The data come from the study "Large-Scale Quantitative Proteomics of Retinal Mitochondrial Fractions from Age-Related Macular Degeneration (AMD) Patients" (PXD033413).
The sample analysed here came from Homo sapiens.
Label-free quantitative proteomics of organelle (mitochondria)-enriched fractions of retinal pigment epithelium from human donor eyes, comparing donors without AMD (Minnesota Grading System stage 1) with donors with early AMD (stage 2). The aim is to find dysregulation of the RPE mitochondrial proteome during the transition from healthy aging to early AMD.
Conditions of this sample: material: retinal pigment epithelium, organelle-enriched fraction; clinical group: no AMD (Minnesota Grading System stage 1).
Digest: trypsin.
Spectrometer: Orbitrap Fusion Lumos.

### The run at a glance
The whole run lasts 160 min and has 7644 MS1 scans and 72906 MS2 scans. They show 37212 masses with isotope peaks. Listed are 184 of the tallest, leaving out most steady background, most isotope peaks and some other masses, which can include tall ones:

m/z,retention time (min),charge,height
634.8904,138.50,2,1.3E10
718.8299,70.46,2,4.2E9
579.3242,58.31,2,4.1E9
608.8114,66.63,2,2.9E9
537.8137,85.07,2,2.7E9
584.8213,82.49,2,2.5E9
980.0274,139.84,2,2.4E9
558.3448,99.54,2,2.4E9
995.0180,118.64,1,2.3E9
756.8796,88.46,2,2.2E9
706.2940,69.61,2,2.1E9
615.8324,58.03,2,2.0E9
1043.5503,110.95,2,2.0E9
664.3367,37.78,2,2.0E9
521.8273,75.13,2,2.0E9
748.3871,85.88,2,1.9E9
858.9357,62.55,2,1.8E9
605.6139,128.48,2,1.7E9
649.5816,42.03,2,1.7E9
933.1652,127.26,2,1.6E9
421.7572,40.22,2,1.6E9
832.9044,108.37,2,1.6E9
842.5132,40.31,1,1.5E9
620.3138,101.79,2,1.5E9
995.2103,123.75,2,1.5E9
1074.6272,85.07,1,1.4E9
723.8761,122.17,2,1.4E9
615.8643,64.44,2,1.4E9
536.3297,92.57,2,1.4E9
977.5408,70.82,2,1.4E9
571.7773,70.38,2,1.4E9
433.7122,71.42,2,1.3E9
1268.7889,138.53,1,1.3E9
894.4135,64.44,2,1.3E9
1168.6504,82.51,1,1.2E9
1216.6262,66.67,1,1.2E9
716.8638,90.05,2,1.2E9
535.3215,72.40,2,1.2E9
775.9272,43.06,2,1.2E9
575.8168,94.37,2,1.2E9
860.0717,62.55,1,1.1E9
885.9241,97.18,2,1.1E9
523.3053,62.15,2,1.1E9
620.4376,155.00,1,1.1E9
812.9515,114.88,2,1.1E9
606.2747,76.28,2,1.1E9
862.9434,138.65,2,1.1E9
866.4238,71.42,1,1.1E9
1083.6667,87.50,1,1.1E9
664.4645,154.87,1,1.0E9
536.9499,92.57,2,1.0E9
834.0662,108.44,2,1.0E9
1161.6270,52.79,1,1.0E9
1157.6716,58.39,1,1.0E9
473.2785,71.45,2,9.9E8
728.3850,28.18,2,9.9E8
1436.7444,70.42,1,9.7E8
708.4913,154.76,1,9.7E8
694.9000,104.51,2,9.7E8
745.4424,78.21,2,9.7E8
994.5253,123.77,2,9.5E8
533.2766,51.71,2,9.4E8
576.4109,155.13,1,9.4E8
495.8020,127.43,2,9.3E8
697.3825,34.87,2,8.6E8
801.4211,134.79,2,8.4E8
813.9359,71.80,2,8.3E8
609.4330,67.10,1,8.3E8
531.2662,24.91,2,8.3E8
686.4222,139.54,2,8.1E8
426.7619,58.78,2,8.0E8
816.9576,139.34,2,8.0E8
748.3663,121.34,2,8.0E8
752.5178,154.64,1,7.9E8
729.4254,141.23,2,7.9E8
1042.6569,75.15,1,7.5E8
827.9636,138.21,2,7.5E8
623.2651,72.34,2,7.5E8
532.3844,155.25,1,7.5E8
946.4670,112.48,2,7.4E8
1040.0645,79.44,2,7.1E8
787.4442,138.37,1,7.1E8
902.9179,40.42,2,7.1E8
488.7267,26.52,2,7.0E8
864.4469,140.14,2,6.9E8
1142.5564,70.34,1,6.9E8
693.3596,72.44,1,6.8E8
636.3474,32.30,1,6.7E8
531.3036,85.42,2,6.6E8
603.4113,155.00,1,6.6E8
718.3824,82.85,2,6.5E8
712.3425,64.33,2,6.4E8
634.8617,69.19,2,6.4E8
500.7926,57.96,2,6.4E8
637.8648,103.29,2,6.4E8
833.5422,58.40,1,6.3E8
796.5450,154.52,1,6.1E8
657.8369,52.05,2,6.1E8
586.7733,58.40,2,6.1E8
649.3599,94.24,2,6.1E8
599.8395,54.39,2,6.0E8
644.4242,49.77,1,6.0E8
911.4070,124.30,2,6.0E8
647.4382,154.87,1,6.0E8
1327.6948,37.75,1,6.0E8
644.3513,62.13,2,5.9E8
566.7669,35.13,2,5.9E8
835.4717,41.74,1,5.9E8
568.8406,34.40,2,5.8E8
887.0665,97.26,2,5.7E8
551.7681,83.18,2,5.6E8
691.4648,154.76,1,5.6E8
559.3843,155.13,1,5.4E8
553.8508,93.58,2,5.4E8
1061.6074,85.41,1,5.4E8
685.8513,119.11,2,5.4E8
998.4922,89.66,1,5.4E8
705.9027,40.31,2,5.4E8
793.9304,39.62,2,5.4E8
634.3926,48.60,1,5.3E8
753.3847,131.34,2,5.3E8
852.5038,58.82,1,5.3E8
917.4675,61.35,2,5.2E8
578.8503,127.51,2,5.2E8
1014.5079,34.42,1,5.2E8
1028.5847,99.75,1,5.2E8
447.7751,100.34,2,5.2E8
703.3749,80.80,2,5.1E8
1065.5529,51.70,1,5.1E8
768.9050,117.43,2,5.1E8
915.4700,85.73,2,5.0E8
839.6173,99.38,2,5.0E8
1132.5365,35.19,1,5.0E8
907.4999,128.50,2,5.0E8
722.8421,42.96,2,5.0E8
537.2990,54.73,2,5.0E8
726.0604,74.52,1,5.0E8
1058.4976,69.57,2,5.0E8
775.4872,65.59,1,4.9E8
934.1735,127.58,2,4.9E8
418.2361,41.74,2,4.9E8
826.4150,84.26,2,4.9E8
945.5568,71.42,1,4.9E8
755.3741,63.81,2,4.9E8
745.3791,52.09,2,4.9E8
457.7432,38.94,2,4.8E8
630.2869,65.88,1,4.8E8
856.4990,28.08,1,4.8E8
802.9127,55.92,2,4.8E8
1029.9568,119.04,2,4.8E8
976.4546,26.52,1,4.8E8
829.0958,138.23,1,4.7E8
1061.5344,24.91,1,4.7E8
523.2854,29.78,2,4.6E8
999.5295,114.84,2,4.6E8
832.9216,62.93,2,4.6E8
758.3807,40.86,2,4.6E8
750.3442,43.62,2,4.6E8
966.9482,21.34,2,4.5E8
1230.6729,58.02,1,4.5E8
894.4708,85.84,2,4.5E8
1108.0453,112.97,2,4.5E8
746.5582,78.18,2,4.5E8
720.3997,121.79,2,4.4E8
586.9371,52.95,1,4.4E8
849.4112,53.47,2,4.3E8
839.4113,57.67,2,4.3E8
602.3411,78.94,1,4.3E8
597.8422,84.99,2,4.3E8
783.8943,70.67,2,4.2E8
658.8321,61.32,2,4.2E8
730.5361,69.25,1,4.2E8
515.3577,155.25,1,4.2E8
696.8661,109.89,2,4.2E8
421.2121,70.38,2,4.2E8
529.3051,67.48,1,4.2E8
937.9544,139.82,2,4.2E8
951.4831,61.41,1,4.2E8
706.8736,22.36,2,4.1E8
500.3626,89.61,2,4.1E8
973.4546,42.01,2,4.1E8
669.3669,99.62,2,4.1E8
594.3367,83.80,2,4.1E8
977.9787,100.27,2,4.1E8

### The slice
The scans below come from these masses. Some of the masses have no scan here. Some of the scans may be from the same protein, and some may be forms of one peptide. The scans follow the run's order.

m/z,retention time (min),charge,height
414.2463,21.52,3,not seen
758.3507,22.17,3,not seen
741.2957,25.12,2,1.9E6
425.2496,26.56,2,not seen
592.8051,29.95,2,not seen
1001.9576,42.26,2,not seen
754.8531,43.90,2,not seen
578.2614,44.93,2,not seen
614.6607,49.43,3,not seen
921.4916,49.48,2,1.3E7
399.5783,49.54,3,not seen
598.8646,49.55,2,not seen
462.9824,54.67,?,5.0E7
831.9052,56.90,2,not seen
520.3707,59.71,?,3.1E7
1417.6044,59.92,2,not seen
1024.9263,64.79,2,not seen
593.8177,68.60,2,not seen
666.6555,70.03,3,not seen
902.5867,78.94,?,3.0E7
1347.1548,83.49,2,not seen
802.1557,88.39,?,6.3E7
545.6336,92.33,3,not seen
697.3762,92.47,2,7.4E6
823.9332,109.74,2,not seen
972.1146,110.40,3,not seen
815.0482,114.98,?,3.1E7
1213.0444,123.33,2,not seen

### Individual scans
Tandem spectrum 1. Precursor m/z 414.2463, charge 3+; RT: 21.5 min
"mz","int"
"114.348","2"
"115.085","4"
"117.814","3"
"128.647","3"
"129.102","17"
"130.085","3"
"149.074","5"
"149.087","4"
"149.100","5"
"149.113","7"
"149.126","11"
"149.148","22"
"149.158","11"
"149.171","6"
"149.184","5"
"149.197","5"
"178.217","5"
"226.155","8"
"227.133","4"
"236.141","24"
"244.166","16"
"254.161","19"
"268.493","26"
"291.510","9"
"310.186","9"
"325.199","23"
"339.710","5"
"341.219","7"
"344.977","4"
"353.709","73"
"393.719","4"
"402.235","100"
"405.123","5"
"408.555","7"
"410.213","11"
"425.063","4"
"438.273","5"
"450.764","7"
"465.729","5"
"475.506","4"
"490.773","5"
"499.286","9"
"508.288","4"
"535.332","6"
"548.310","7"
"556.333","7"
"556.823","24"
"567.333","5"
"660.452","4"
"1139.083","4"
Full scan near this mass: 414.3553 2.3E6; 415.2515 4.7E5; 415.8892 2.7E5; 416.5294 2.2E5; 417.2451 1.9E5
Likeliest peptide: RPAPQRPPPPK (prob. 0.99)
Peak identities: b7(2+) 402.235, b6(2+) 353.709, b3 325.199, b2 254.161, y1-H2O 129.102, y2 244.166, b9(2+) 499.286, y2-H2O 226.155, y3 341.219, b8(2+) 450.764, b9-NH3(2+) 490.773, y4 438.273, b7-NH3(2+) 393.719, y1-NH3 130.085

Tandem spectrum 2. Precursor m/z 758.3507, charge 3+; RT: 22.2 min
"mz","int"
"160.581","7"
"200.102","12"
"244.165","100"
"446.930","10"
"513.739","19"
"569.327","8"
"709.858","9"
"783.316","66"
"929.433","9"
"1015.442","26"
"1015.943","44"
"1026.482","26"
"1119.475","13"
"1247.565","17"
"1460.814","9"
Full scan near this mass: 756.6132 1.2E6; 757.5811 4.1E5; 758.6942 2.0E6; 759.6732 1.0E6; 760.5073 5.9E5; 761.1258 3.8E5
Likeliest peptide: AQTDKETSEEKPPAEGSEDPK (prob. 0.90)
Peak identities: y2 244.165, b19(2+)+i 1015.943, y10 1026.482, b19(2+) 1015.442, y10(2+) 513.739, b11 1247.565, b10 1119.475, b2 200.102

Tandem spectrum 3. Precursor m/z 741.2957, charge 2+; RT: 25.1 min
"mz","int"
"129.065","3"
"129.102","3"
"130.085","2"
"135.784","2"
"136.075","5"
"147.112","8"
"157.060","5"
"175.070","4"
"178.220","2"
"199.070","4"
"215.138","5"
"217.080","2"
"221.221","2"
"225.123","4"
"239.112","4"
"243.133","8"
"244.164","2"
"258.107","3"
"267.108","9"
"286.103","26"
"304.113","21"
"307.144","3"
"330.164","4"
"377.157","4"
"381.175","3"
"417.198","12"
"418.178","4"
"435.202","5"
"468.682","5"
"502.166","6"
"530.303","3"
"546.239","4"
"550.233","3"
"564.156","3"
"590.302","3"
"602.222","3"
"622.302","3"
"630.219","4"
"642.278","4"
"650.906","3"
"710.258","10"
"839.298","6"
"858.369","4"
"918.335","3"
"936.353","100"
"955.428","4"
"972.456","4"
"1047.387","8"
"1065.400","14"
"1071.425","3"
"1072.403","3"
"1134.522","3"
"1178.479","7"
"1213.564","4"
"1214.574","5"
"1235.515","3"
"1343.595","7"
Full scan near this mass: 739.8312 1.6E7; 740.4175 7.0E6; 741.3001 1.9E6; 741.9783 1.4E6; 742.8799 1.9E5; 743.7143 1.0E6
Likeliest peptide: SSELEPEC[Carbamidomethyl]DQC[Carbamidomethyl]K (prob. 0.99)
Peak identities: y7 936.353, b3-H2O 286.103, b3 304.113, y8 1065.400, b4 417.198, y5 710.258, b9 1047.387, EL internal 243.133, y1 147.112, y9 1178.479, y6 839.298, y7(2+) 468.682, y3 435.202, b2-H2O 157.060, EL-CO internal 215.138, EL-H2O internal 225.123, PEC[Carbamidomethyl]DQ internal 630.219, b2 175.070, y3-NH3 418.178, SE-H2O internal 199.070, SEL internal 330.164, b5 546.239, y4 550.233, y2 307.144, y1-H2O 129.102, y7-H2O 918.335, C[Carbamidomethyl]DQC[Carbamidomethyl] internal 564.156, SE internal 217.080, y1-NH3 130.085

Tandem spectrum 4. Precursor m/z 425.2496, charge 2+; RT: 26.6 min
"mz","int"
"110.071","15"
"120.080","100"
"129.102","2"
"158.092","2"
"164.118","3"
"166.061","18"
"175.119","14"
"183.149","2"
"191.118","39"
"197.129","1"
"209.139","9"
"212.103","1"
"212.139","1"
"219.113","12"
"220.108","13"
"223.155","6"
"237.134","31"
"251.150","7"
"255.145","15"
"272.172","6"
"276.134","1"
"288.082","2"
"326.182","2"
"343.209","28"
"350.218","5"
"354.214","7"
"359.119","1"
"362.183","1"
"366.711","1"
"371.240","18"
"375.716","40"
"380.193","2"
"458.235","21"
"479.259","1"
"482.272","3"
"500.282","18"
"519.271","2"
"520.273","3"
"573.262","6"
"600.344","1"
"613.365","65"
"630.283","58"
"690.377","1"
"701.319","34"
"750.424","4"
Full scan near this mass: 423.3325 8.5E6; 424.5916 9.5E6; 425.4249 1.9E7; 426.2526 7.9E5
Likeliest peptide: VHLEPVR (prob. 0.98)
Peak identities: y5 613.365, y6(2+) 375.716, b2 237.134, y3 371.240, y4 500.282, H immonium 110.071, y1 175.119, a2 209.139, y3-NH3 354.214, b3 350.218, y6 750.424, y4-H2O 482.272, y1-NH3 158.092, HLE internal 380.193, b4 479.259, HLE-H2O internal 362.183, y6-H2O(2+) 366.711

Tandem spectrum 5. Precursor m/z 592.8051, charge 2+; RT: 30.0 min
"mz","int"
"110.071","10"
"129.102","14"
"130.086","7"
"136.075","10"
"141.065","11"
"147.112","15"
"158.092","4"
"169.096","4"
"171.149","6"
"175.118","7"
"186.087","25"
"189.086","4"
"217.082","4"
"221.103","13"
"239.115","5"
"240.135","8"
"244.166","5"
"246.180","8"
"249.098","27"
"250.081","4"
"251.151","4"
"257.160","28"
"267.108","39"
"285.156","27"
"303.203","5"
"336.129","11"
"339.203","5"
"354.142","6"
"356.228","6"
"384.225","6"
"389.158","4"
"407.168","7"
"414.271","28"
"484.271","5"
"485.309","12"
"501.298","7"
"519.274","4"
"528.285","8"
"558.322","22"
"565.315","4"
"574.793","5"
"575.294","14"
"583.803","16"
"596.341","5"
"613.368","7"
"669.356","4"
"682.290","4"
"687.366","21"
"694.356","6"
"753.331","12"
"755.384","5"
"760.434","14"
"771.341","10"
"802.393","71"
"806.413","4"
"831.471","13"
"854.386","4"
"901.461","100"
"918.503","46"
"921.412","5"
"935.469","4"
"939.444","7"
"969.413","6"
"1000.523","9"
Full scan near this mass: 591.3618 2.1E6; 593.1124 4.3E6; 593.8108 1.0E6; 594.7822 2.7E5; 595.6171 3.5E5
Likeliest peptide: EHSAFQAPAVK (prob. 0.99)
Peak identities: y9 918.503, b2 267.108, y4 414.271, b2-H2O 249.098, precursor-H2O(2+) 583.803, y1 147.112, y1-H2O 129.102, y7 760.434, y8 831.471, b7-H2O 753.331, y5 485.309, b3-H2O 336.129, b7 771.341, H immonium 110.071, APA internal 240.135, y2 246.180, y10(2+) 528.285, y1-NH3 130.086, b4-H2O 407.168, y6 613.368, b3 354.142, a2 239.115, b9-H2O 921.412, y6-NH3 596.341, APAV internal 339.203, b6-H2O 682.290, y10-H2O(2+) 519.274, AP internal 169.096
Likely also present: GGAVVDEGPTGVK/2 at m/z 593.31, with b3 186.087, b4 285.156, y3 303.203, b5 384.225, y6 558.322, y7 687.366, y8 802.393, y9 901.461, y10 1000.523

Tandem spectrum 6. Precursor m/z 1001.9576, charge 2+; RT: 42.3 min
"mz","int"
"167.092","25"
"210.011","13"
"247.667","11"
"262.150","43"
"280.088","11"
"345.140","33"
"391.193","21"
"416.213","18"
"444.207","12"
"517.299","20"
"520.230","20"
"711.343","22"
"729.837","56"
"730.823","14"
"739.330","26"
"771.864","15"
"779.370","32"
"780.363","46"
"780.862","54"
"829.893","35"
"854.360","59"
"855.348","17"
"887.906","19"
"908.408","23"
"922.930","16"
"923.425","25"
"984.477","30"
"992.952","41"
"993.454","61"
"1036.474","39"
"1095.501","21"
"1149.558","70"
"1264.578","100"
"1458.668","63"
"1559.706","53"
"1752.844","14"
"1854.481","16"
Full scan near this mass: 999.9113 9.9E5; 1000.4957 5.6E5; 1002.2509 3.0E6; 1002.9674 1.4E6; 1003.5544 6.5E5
Likeliest peptide: GTADVTH[Carbamidomethyl]DLQEMKEESR (prob. 0.90)
Peak identities: y10 1264.578, y9 1149.558, y11 1458.668, precursor-NH3(2+) 993.454, b8 854.360, y11(2+) 729.837, y12(2+)+i 780.862, y12 1559.706, y12(2+) 780.363, y2 262.150, precursor-H2O(2+) 992.952, y8 1036.474, y13(2+) 829.893, b4 345.140, y6 779.370, b7 739.330, y15(2+)+i 923.425, y7 908.408, a7 711.343, y3 391.193, b10 1095.501, y4 520.230, a5 416.213, y15(2+) 922.930, b5 444.207

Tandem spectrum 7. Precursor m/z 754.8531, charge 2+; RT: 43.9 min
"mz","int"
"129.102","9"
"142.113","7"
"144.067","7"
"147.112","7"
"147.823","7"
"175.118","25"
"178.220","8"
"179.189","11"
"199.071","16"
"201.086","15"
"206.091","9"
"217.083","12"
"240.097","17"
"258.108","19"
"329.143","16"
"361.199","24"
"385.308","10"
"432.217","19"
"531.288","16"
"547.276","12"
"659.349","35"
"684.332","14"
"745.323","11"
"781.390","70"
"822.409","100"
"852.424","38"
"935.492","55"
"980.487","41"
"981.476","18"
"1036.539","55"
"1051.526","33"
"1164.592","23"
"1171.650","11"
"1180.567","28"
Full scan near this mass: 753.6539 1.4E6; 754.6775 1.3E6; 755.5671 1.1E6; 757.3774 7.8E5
Likeliest peptide: AEQEAQAPHWWR (prob. 0.99)
Peak identities: y5 781.390, y7 980.487, y6 852.424, y8 1051.526, y9 1180.567, y1 175.118, y2 361.199, b3 329.143, b2 201.086, y4 684.332, y3 547.276
Likely also present: DTEQTLYQVQER/2 at m/z 755.36, with b2 217.083, y3 432.217, y4 531.288, y5 659.349, y6 822.409, y7 935.492, y8 1036.539, y9 1164.592

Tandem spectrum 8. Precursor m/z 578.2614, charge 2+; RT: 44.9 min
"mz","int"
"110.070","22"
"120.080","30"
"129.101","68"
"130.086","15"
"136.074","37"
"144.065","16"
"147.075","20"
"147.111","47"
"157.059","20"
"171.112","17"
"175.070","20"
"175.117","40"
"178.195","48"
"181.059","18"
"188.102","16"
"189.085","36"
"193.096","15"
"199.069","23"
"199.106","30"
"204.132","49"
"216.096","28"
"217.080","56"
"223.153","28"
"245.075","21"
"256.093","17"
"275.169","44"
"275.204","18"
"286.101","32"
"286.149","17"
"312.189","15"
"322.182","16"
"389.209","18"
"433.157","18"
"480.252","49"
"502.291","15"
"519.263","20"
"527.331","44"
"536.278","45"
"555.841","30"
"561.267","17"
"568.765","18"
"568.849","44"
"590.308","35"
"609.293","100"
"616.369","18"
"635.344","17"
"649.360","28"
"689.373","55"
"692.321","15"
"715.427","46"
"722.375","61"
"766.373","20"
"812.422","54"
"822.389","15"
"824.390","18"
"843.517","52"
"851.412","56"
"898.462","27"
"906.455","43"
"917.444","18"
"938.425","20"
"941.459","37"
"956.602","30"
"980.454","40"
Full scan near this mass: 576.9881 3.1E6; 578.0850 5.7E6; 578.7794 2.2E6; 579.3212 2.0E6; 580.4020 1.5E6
Likeliest peptide: DTGDMVFANGK via the M+1 peak (prob. 0.98)
Peak identities: y1-H2O 129.101, b2 217.080, y2 204.132, y1 147.111, y5 536.278, a2 189.085, F immonium 120.080, b2-H2O 199.069, y7 766.373, y9 938.425, y4 389.209, b3-H2O 256.093, y6 635.344, y1-NH3 130.086

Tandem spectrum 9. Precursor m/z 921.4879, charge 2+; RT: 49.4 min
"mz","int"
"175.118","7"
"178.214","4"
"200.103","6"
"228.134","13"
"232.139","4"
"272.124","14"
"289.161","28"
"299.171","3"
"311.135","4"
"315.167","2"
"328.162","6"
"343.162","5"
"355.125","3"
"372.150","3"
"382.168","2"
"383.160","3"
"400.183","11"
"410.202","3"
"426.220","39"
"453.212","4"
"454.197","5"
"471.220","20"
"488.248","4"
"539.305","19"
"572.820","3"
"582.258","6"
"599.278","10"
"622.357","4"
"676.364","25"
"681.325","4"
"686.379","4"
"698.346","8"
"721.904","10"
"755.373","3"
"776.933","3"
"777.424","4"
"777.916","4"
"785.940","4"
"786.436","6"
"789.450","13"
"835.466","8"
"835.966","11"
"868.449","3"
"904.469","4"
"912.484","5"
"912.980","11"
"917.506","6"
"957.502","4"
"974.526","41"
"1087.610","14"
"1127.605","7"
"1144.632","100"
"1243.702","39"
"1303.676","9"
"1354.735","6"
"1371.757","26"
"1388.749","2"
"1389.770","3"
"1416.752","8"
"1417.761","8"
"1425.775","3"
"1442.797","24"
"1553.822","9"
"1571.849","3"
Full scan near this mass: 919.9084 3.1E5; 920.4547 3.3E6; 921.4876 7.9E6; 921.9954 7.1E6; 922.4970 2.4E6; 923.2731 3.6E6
Likeliest peptide: GDVQAQVGLGQLHLHGGR (prob. 0.99)
Peak identities: y11 1144.632, y9 974.526, y12 1243.702, y4 426.220, y3 289.161, y13 1371.757, y6 676.364, y14 1442.797, b5 471.220, y5 539.305, y10 1087.610, b3 272.124, VQ internal 228.134, y7 789.450, y16(2+)+i 835.966, b4 400.183, precursor-NH3(2+) 912.980, b6 599.278, y14(2+) 721.904, b15 1553.822, b13 1303.676, y16(2+) 835.466, b14+i 1417.761, b14 1416.752, b7 698.346, y1 175.118, y11-NH3 1127.605, y8 917.506, QA internal 200.103, y13-NH3 1354.735, QAQ internal 328.162, precursor-H2O(2+) 912.484, b5-NH3 454.197, DVQ internal 343.162, b7-NH3 681.325, y12(2+) 622.357, b5-H2O 453.212, y2 232.139, y9-NH3 957.502, y13(2+) 686.379, y11(2+) 572.820, VQA internal 299.171, b8 755.373, b4-NH3 383.160, y14-NH3 1425.775, b9 868.449, b4-H2O 382.168

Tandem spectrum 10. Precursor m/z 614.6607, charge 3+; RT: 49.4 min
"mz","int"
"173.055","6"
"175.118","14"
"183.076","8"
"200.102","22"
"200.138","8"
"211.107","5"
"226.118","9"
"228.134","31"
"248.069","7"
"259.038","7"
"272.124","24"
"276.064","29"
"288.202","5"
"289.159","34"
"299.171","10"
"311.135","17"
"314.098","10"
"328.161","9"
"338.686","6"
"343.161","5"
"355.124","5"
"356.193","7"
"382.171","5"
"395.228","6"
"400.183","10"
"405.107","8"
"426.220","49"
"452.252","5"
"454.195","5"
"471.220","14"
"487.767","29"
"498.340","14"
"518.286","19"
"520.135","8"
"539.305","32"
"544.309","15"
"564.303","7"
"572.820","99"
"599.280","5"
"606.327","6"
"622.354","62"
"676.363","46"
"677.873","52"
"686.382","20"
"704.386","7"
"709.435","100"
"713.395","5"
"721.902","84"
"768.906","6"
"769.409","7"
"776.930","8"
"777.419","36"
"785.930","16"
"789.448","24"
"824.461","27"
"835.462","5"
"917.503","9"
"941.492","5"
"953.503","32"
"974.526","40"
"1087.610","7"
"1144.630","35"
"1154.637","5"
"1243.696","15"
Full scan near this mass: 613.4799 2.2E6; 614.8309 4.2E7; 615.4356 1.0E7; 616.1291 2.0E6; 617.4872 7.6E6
Same neutral mass as scan 9, in a different charge state and at about the same time. The peaks in common include scan 9's y10, y11, y11(2+), y12, y12(2+), y13(2+), y14(2+) and y16(2+).
Likeliest peptide: GDVQAQVGLGQLHLHGGR (prob. 0.99)
Peak identities: y11(2+) 572.820, y14(2+) 721.902, y12(2+) 622.354, y13-NH3(2+) 677.873, y4 426.220, y6 676.363, y9 974.526, y11 1144.630, y3 289.159, y5 539.305, VQ internal 228.134, y9(2+) 487.767, b3 272.124, y7 789.448, QA internal 200.102, y13(2+) 686.382, y15(2+) 785.930, y12 1243.696, y10(2+) 544.309, y1 175.118, b5 471.220, VQA internal 299.171, b4 400.183, QAQ internal 328.161, y8 917.503, VQ-CO internal 200.138, y11-NH3(2+) 564.303, y10 1087.610, AQVG internal 356.193, y7(2+) 395.228, b2 173.055, y6(2+) 338.686, b4-H2O 382.171, DVQ internal 343.161, y14-NH3(2+) 713.395, b5-NH3 454.195, b6 599.280, y16(2+) 835.462
Likely also present: DC[Carbamidomethyl]EDPNPLIR/2 at m/z 614.78, with b2 276.064, y2 288.202, b3 405.107, y4 498.340, b4 520.135, y6 709.435, y7 824.461, y8 953.503

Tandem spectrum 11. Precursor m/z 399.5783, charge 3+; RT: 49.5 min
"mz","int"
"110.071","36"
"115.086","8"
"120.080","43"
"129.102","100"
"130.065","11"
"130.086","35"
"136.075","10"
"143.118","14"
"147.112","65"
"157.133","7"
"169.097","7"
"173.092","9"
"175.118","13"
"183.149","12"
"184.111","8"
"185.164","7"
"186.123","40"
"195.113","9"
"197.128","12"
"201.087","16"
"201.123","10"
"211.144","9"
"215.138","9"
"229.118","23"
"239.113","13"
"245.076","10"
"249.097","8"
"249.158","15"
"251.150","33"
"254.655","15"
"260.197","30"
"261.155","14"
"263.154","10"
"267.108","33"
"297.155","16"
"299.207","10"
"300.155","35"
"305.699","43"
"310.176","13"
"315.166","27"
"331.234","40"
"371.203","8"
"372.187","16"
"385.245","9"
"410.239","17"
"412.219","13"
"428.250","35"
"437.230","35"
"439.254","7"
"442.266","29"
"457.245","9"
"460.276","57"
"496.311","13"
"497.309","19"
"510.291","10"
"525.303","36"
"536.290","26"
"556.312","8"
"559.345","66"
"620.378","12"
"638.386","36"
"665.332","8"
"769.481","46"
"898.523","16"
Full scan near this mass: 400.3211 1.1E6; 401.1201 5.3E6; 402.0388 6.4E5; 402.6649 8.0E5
Likeliest peptide: LGKEPLVEALK (prob. 0.99)
Peak identities: y1-H2O 129.102, y5 559.345, y1 147.112, y4 460.276, y7 769.481, y3 331.234, b6 638.386, b5 525.303, VEA internal 300.155, y1-NH3 130.086, b4 428.250, y2 260.197, y4-H2O 442.266, GKE internal 315.166, a5 497.309, b4-H2O 410.239, y8 898.523, GKE-H2O internal 297.155, a2 143.118, GKEP internal 412.219, b6-H2O 620.378, PLVEA internal 510.291, b5(2+) 263.154, b3 299.207, y7(2+) 385.245, EPLV internal 439.254

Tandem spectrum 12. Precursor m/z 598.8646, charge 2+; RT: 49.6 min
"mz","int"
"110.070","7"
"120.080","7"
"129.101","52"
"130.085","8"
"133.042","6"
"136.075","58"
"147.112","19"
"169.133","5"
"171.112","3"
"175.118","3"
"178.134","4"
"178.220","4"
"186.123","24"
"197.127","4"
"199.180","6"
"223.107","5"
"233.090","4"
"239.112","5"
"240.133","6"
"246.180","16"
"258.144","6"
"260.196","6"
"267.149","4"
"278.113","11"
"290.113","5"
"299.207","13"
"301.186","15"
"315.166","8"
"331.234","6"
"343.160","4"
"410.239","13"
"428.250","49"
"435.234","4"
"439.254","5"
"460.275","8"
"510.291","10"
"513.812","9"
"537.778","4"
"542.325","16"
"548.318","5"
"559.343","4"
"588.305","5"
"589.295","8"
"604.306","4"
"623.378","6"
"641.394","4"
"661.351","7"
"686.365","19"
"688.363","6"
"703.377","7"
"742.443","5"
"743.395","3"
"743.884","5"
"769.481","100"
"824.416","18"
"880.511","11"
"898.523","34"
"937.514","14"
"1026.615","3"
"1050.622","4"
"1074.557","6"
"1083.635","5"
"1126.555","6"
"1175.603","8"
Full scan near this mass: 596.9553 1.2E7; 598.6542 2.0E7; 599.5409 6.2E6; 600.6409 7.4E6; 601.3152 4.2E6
The same neutral mass as scan 11, in a different charge state and at about the same time. Recurring here: scan 11's b4, y1, y2, y3, y4, y5, y7 and y8.
Likeliest peptide: LGKEPLVEALK (prob. 0.99)
Peak identities: y7 769.481, y1-H2O 129.101, b4 428.250, y8 898.523, GK internal 186.123, y1 147.112, y10(2+) 542.325, b4-H2O 410.239, b3 299.207, y8-H2O 880.511, PLVEA internal 510.291, y9(2+) 513.812, y1-NH3 130.085, y4 460.275, GKE internal 315.166, KE-H2O internal 240.133, KE internal 258.144, y2 260.196, PLVEAL internal 623.378, y3 331.234, y10 1083.635, EPLV internal 439.254, b10 1050.622, y5 559.343, b2 171.112, y9 1026.615
Likely also present: GSYNPVTHIYTAQDVK/3 at m/z 598.30, with y2 246.180, y6 661.351, y7 824.416, y9 1074.557, y10 1175.603

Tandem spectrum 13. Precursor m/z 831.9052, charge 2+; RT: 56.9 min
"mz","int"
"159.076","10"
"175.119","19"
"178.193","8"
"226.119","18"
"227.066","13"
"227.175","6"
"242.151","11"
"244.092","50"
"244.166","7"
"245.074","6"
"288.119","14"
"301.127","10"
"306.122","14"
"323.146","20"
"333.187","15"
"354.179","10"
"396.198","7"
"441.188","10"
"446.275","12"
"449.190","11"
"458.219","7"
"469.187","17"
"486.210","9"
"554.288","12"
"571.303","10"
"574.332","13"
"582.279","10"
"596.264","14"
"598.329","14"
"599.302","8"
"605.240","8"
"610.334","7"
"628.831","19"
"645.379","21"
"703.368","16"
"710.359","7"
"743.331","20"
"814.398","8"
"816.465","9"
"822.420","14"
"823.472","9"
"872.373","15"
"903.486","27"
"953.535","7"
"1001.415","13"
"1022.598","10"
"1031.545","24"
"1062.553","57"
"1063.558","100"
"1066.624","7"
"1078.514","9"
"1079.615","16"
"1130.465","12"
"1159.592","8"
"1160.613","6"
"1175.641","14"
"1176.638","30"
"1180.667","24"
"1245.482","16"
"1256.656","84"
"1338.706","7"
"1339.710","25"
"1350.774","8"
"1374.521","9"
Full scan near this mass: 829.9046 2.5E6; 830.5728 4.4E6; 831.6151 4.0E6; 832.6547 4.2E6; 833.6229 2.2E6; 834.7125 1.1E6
Likeliest peptide: DQYPQQSLEQIGTR (prob. 0.99)
Peak identities: y11 1256.656, b2 244.092, y8 903.486, y9 1031.545, y11(2+) 628.831, y1 175.119, y6 703.368, y3 333.187, y5 574.332, b2-NH3 227.066, PQQSL internal 554.288, y4 446.275, y10-H2O(2+) 571.303, PQQ internal 354.179, y12(2+) 710.359
Likely also present: KGQGLTGPTLLPGTPAR/2 at m/z 832.48, with y6 598.329, b10 953.535, y10 1022.598, b11 1066.624, y11 1079.615, y12 1180.667, y14 1350.774

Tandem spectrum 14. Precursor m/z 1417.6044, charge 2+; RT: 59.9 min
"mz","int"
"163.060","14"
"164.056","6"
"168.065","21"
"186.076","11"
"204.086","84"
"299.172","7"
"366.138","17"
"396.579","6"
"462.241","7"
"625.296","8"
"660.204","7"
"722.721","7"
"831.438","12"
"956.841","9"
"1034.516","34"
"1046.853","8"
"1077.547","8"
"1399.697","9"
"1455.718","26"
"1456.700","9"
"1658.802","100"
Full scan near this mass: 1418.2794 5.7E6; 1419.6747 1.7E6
Likeliest peptide: ALNYYPQN[Glycan:HexNAc2Hex6]ITMK (prob. 0.90)
Peak identities: Y1 1658.802, ox HexNAc 204.086, Y0 1455.718, ox HexNAc-2H2O 168.065, ox HexHexNAc 366.138, y7 831.438, ox HexNAc-H2O 186.076, b5 625.296, b9 1077.547, b4 462.241, b3 299.172

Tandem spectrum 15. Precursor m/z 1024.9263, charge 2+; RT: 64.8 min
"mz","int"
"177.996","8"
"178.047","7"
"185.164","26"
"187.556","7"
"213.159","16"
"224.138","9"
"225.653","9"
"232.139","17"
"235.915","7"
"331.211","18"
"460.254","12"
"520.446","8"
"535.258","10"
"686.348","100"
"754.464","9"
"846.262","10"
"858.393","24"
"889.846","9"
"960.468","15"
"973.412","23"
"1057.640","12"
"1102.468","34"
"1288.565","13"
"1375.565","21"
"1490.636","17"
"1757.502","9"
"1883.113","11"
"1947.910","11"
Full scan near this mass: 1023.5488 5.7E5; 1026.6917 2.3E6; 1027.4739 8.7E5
Likeliest peptide: VLADC[Carbamidomethyl]DSWEDGDPEEVGR (prob. 0.99)
Peak identities: y6 686.348, y10 1102.468, a2 185.164, y8 858.393, y9 973.412, y12 1375.565, y3 331.211, y2 232.139, b2 213.159, y11 1288.565, y4 460.254

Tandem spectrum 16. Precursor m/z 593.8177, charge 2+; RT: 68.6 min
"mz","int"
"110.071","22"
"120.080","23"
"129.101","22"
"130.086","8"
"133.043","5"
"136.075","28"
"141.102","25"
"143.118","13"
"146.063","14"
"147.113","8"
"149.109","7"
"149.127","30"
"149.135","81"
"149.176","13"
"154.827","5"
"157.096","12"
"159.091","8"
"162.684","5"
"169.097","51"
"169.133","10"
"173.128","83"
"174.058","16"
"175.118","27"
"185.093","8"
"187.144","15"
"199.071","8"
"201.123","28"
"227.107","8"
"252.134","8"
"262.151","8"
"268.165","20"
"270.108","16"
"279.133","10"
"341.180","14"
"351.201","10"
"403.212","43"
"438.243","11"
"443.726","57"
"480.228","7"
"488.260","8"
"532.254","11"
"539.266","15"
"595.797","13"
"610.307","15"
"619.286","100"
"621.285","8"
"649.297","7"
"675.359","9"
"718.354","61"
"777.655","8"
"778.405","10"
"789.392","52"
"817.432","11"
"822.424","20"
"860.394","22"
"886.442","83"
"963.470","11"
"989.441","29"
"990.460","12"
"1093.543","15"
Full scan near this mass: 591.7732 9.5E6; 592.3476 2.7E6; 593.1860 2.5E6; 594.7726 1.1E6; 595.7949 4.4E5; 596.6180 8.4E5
Likeliest peptide: no reliable match

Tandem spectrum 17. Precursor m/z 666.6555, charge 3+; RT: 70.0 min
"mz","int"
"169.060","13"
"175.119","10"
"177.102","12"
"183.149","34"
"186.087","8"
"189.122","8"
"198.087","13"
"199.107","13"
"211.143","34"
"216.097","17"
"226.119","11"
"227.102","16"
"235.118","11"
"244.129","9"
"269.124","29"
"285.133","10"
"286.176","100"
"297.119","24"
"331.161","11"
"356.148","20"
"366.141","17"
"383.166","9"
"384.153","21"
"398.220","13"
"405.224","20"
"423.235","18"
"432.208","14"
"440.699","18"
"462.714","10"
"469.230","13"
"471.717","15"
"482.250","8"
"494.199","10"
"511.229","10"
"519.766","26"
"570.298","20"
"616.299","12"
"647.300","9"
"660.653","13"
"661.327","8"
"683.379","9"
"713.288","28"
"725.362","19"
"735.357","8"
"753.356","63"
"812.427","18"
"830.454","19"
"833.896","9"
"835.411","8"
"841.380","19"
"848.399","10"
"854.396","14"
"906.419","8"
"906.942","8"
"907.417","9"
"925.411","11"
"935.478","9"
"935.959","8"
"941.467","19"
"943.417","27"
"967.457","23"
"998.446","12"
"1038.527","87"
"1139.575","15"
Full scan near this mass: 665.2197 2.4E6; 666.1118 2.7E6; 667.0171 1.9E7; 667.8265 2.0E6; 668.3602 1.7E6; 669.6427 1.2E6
Likeliest peptide: QGGASQSDKTPEELFHPLG (prob. 0.99)
Peak identities: y3 286.176, y9 1038.527, PEELFH internal 753.356, PL internal 211.143, PL-CO internal 183.149, b8-H2O 713.288, b10-NH3 943.417, y9(2+) 519.766, b4-NH3 297.119, b5-NH3 384.153, y5 570.298, y4-H2O 405.224, b9-H2O 841.380, y8 941.467, y7 812.427, y4 423.235, SQ internal 216.097, PE internal 227.102, b10-H2O(2+) 471.717, y10 1139.575, SDKT internal 432.208, precursor-H2O(3+) 660.653, b2-NH3 169.060, TP internal 199.107, SQ-H2O internal 198.087, PEEL internal 469.230, LFH internal 398.220, PEELF internal 616.299, SDK internal 331.161, HP internal 235.118, b6-H2O 511.229, FH internal 285.133, y6 683.379, y15-H2O(2+) 833.896, DK internal 244.129, b5-H2O 383.166, y2 189.122, b2 186.087, y17(2+) 906.942, y13(2+) 735.357

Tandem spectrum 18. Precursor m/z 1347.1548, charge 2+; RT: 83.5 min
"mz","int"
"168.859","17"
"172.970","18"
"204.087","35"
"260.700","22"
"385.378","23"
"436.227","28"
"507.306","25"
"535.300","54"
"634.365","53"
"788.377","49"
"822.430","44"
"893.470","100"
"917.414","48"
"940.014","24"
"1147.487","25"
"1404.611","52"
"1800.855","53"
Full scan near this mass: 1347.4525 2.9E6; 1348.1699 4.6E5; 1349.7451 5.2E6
Likeliest peptide: LGQHVVGMAPLSVGSLDDEPGGEAETK (prob. 0.90)
Peak identities: b9 893.470, b5 535.300, b6 634.365, y18 1800.855, y14 1404.611, y8 788.377, y9 917.414, b8 822.430, b4 436.227, a5 507.306, y11 1147.487

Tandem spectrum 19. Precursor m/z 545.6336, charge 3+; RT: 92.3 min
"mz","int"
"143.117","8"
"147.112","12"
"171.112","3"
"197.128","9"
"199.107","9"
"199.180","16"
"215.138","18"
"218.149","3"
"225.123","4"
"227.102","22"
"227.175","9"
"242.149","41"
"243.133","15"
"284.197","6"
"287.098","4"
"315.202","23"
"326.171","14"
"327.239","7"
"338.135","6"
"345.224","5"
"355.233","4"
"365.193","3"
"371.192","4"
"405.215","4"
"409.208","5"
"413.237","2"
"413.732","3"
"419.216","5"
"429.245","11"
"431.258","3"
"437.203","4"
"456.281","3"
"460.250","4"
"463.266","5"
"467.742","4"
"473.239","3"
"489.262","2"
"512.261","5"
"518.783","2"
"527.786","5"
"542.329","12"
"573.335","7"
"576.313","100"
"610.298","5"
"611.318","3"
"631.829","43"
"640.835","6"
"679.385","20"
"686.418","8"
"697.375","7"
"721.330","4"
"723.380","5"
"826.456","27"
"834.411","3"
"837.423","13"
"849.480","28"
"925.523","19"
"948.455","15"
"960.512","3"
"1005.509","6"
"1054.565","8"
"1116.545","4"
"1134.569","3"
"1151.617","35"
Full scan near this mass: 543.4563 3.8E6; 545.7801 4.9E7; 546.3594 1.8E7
Likeliest peptide: AGLLEPEVFHLNPAK (prob. 0.99)
Peak identities: y10(2+) 576.313, y11-H2O(2+) 631.829, b3 242.149, y10 1151.617, y7 826.456, y3 315.202, EP internal 227.102, y6 679.385, y8 925.523, LE-CO internal 215.138, LL-CO internal 199.180, LE internal 243.133, PEV internal 326.171, y1 147.112, y5 542.329, y4 429.245, LL internal 227.175, EP-CO internal 199.107, y9 1054.565, GL-CO internal 143.117, y12(2+) 697.375, a4 327.239, GLL internal 284.197, y11(2+) 640.835, PEVFHL internal 723.380, y9(2+) 527.786, y8(2+) 463.266, PEVFH internal 610.298, FHLN internal 512.261, b4 355.233, y7-NH3(2+) 405.215, LE-H2O internal 225.123, y7(2+) 413.732, GL internal 171.112, y2 218.149, PEVF internal 473.239, HLN internal 365.193, y9-H2O(2+) 518.783, GLLE internal 413.237

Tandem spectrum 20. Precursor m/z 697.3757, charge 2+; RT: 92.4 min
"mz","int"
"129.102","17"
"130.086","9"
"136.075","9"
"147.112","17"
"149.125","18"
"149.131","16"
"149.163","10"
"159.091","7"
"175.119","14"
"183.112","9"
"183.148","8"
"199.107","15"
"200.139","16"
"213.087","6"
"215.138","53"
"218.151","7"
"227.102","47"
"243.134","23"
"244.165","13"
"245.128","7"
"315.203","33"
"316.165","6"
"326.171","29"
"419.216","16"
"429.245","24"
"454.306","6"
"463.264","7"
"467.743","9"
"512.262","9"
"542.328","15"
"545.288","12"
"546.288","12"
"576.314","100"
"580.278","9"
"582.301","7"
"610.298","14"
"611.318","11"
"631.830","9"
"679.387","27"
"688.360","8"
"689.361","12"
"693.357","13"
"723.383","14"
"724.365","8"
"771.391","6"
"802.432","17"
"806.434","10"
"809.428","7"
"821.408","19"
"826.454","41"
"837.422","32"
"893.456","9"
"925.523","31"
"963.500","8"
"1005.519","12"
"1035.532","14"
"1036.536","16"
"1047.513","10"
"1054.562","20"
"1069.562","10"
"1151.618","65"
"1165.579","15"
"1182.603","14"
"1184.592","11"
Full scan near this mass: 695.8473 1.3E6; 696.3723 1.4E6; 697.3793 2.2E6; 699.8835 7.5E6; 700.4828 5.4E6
Against scan 19, this peptide measures about 241.14 Da lighter. Recurring here: that scan's y5, y6, y7, y8, y8(2+), y9, y10 and y10(2+).
Likeliest peptide: LEPEVFHLNPAK (prob. 0.99)
Peak identities: y10(2+) 576.314, y10 1151.618, a2 215.138, EP internal 227.102, y7 826.454, y3 315.203, y8 925.523, PEV internal 326.171, y6 679.387, y4 429.245, b2 243.134, y9 1054.562, y1-H2O 129.102, y1 147.112, y2-H2O 200.139, EP-CO internal 199.107, y5 542.328, PEVFHL internal 723.383, PEVFH internal 610.298, y11-H2O(2+) 631.830, FHLN internal 512.262, y1-NH3 130.086, precursor-H2O(2+) 688.360, y8(2+) 463.264, y7-NH3 809.428, y2 218.151

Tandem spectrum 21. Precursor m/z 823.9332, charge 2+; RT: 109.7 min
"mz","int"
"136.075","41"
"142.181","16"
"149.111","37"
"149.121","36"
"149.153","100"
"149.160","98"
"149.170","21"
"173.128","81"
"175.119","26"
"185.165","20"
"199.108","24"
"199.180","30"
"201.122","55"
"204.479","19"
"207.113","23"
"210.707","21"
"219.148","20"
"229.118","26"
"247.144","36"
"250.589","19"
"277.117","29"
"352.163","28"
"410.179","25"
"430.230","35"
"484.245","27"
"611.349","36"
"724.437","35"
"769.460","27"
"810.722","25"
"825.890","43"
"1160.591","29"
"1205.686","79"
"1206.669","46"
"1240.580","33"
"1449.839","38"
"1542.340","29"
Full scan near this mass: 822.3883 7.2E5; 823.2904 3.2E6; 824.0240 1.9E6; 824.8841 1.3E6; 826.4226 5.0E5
Likeliest peptide: no confident match

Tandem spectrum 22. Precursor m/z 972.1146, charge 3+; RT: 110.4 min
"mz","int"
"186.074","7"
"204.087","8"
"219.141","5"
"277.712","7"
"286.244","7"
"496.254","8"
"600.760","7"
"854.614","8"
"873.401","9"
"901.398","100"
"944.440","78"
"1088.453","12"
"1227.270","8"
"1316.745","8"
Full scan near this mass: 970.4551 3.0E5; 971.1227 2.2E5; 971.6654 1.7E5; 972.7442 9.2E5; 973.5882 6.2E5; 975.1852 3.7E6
Likeliest peptide: SAHPGSLGKGSGGPGC[Carbamidomethyl]PQEAHADGSWPPSK via the M+1 peak (prob. 0.60)
Peak identities: y9 944.440, y8 873.401

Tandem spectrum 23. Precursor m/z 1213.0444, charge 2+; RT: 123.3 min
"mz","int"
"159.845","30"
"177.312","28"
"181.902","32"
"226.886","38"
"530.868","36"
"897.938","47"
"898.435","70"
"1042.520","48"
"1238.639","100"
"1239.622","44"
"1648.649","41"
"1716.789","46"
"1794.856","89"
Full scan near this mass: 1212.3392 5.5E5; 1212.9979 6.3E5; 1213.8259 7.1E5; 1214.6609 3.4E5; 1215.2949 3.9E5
Likeliest peptide: [Acetyl]-MEGDGVPWGSEPVSGPGPGGGGMIR (prob. 0.60)
Peak identities: y14 1238.639, y19 1794.856, y19(2+)+i 898.435, y12 1042.520, y19(2+) 897.938

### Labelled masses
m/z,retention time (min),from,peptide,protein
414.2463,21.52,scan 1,RPAPQRPPPPK,SHROOM2
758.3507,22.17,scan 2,AQTDKETSEEKPPAEGSEDPK,TEX2
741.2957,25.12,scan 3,SSELEPEC[Carbamidomethyl]DQC[Carbamidomethyl]K,MEGF9
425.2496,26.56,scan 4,VHLEPVR,CPQ
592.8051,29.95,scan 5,EHSAFQAPAVK,TRAM1
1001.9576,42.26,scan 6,GTADVTH[Carbamidomethyl]DLQEMKEESR,SLC2A1
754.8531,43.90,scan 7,AEQEAQAPHWWR,MRPL38
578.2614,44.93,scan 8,DTGDMVFANGK via the M+1 peak,MYRF
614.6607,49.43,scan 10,GDVQAQVGLGQLHLHGGR,SEL1L
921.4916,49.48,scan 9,GDVQAQVGLGQLHLHGGR,SEL1L
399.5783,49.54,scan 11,LGKEPLVEALK,TEX2
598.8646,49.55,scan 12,LGKEPLVEALK,TEX2
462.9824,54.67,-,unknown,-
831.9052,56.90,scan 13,DQYPQQSLEQIGTR,TTC17
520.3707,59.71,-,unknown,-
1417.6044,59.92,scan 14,ALNYYPQN[Glycan:HexNAc2Hex6]ITMK,HFE
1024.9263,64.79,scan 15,VLADC[Carbamidomethyl]DSWEDGDPEEVGR,NBEAL1
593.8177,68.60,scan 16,unknown,-
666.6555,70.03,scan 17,QGGASQSDKTPEELFHPLG,SLC2A1
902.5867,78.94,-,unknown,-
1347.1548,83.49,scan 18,LGQHVVGMAPLSVGSLDDEPGGEAETK,TSFM
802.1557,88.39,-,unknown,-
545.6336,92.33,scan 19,AGLLEPEVFHLNPAK,CPT2
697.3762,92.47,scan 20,LEPEVFHLNPAK,CPT2
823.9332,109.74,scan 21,unknown,-
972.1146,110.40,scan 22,SAHPGSLGKGSGGPGC[Carbamidomethyl]PQEAHADGSWPPSK via the M+1 peak (uncertain),"SHROOM2, if the peptide is right"
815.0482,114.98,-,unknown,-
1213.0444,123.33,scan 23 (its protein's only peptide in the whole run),[Acetyl]-MEGDGVPWGSEPVSGPGPGGGGMIR (uncertain),"DSTYK, if the peptide is right (rests on one peptide)"

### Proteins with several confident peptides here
- Scans 2, 11 and 12: 2 peptides of Testis-expressed protein 2 (TEX2, Q8IWB9). These scans cover residues 649-669 and 917-927 of its 1127 residues.
- Scans 6 and 17: 2 peptides of Solute carrier family 2, facilitated glucose transporter member 1 (SLC2A1, P11166). These scans cover residues 233-249 and 469-487 of its 492 residues.
- Scans 19 and 20: 2 peptides of Carnitine O-palmitoyltransferase 2, mitochondrial (CPT2, P23786). These scans cover residues 168-182 of its 658 residues.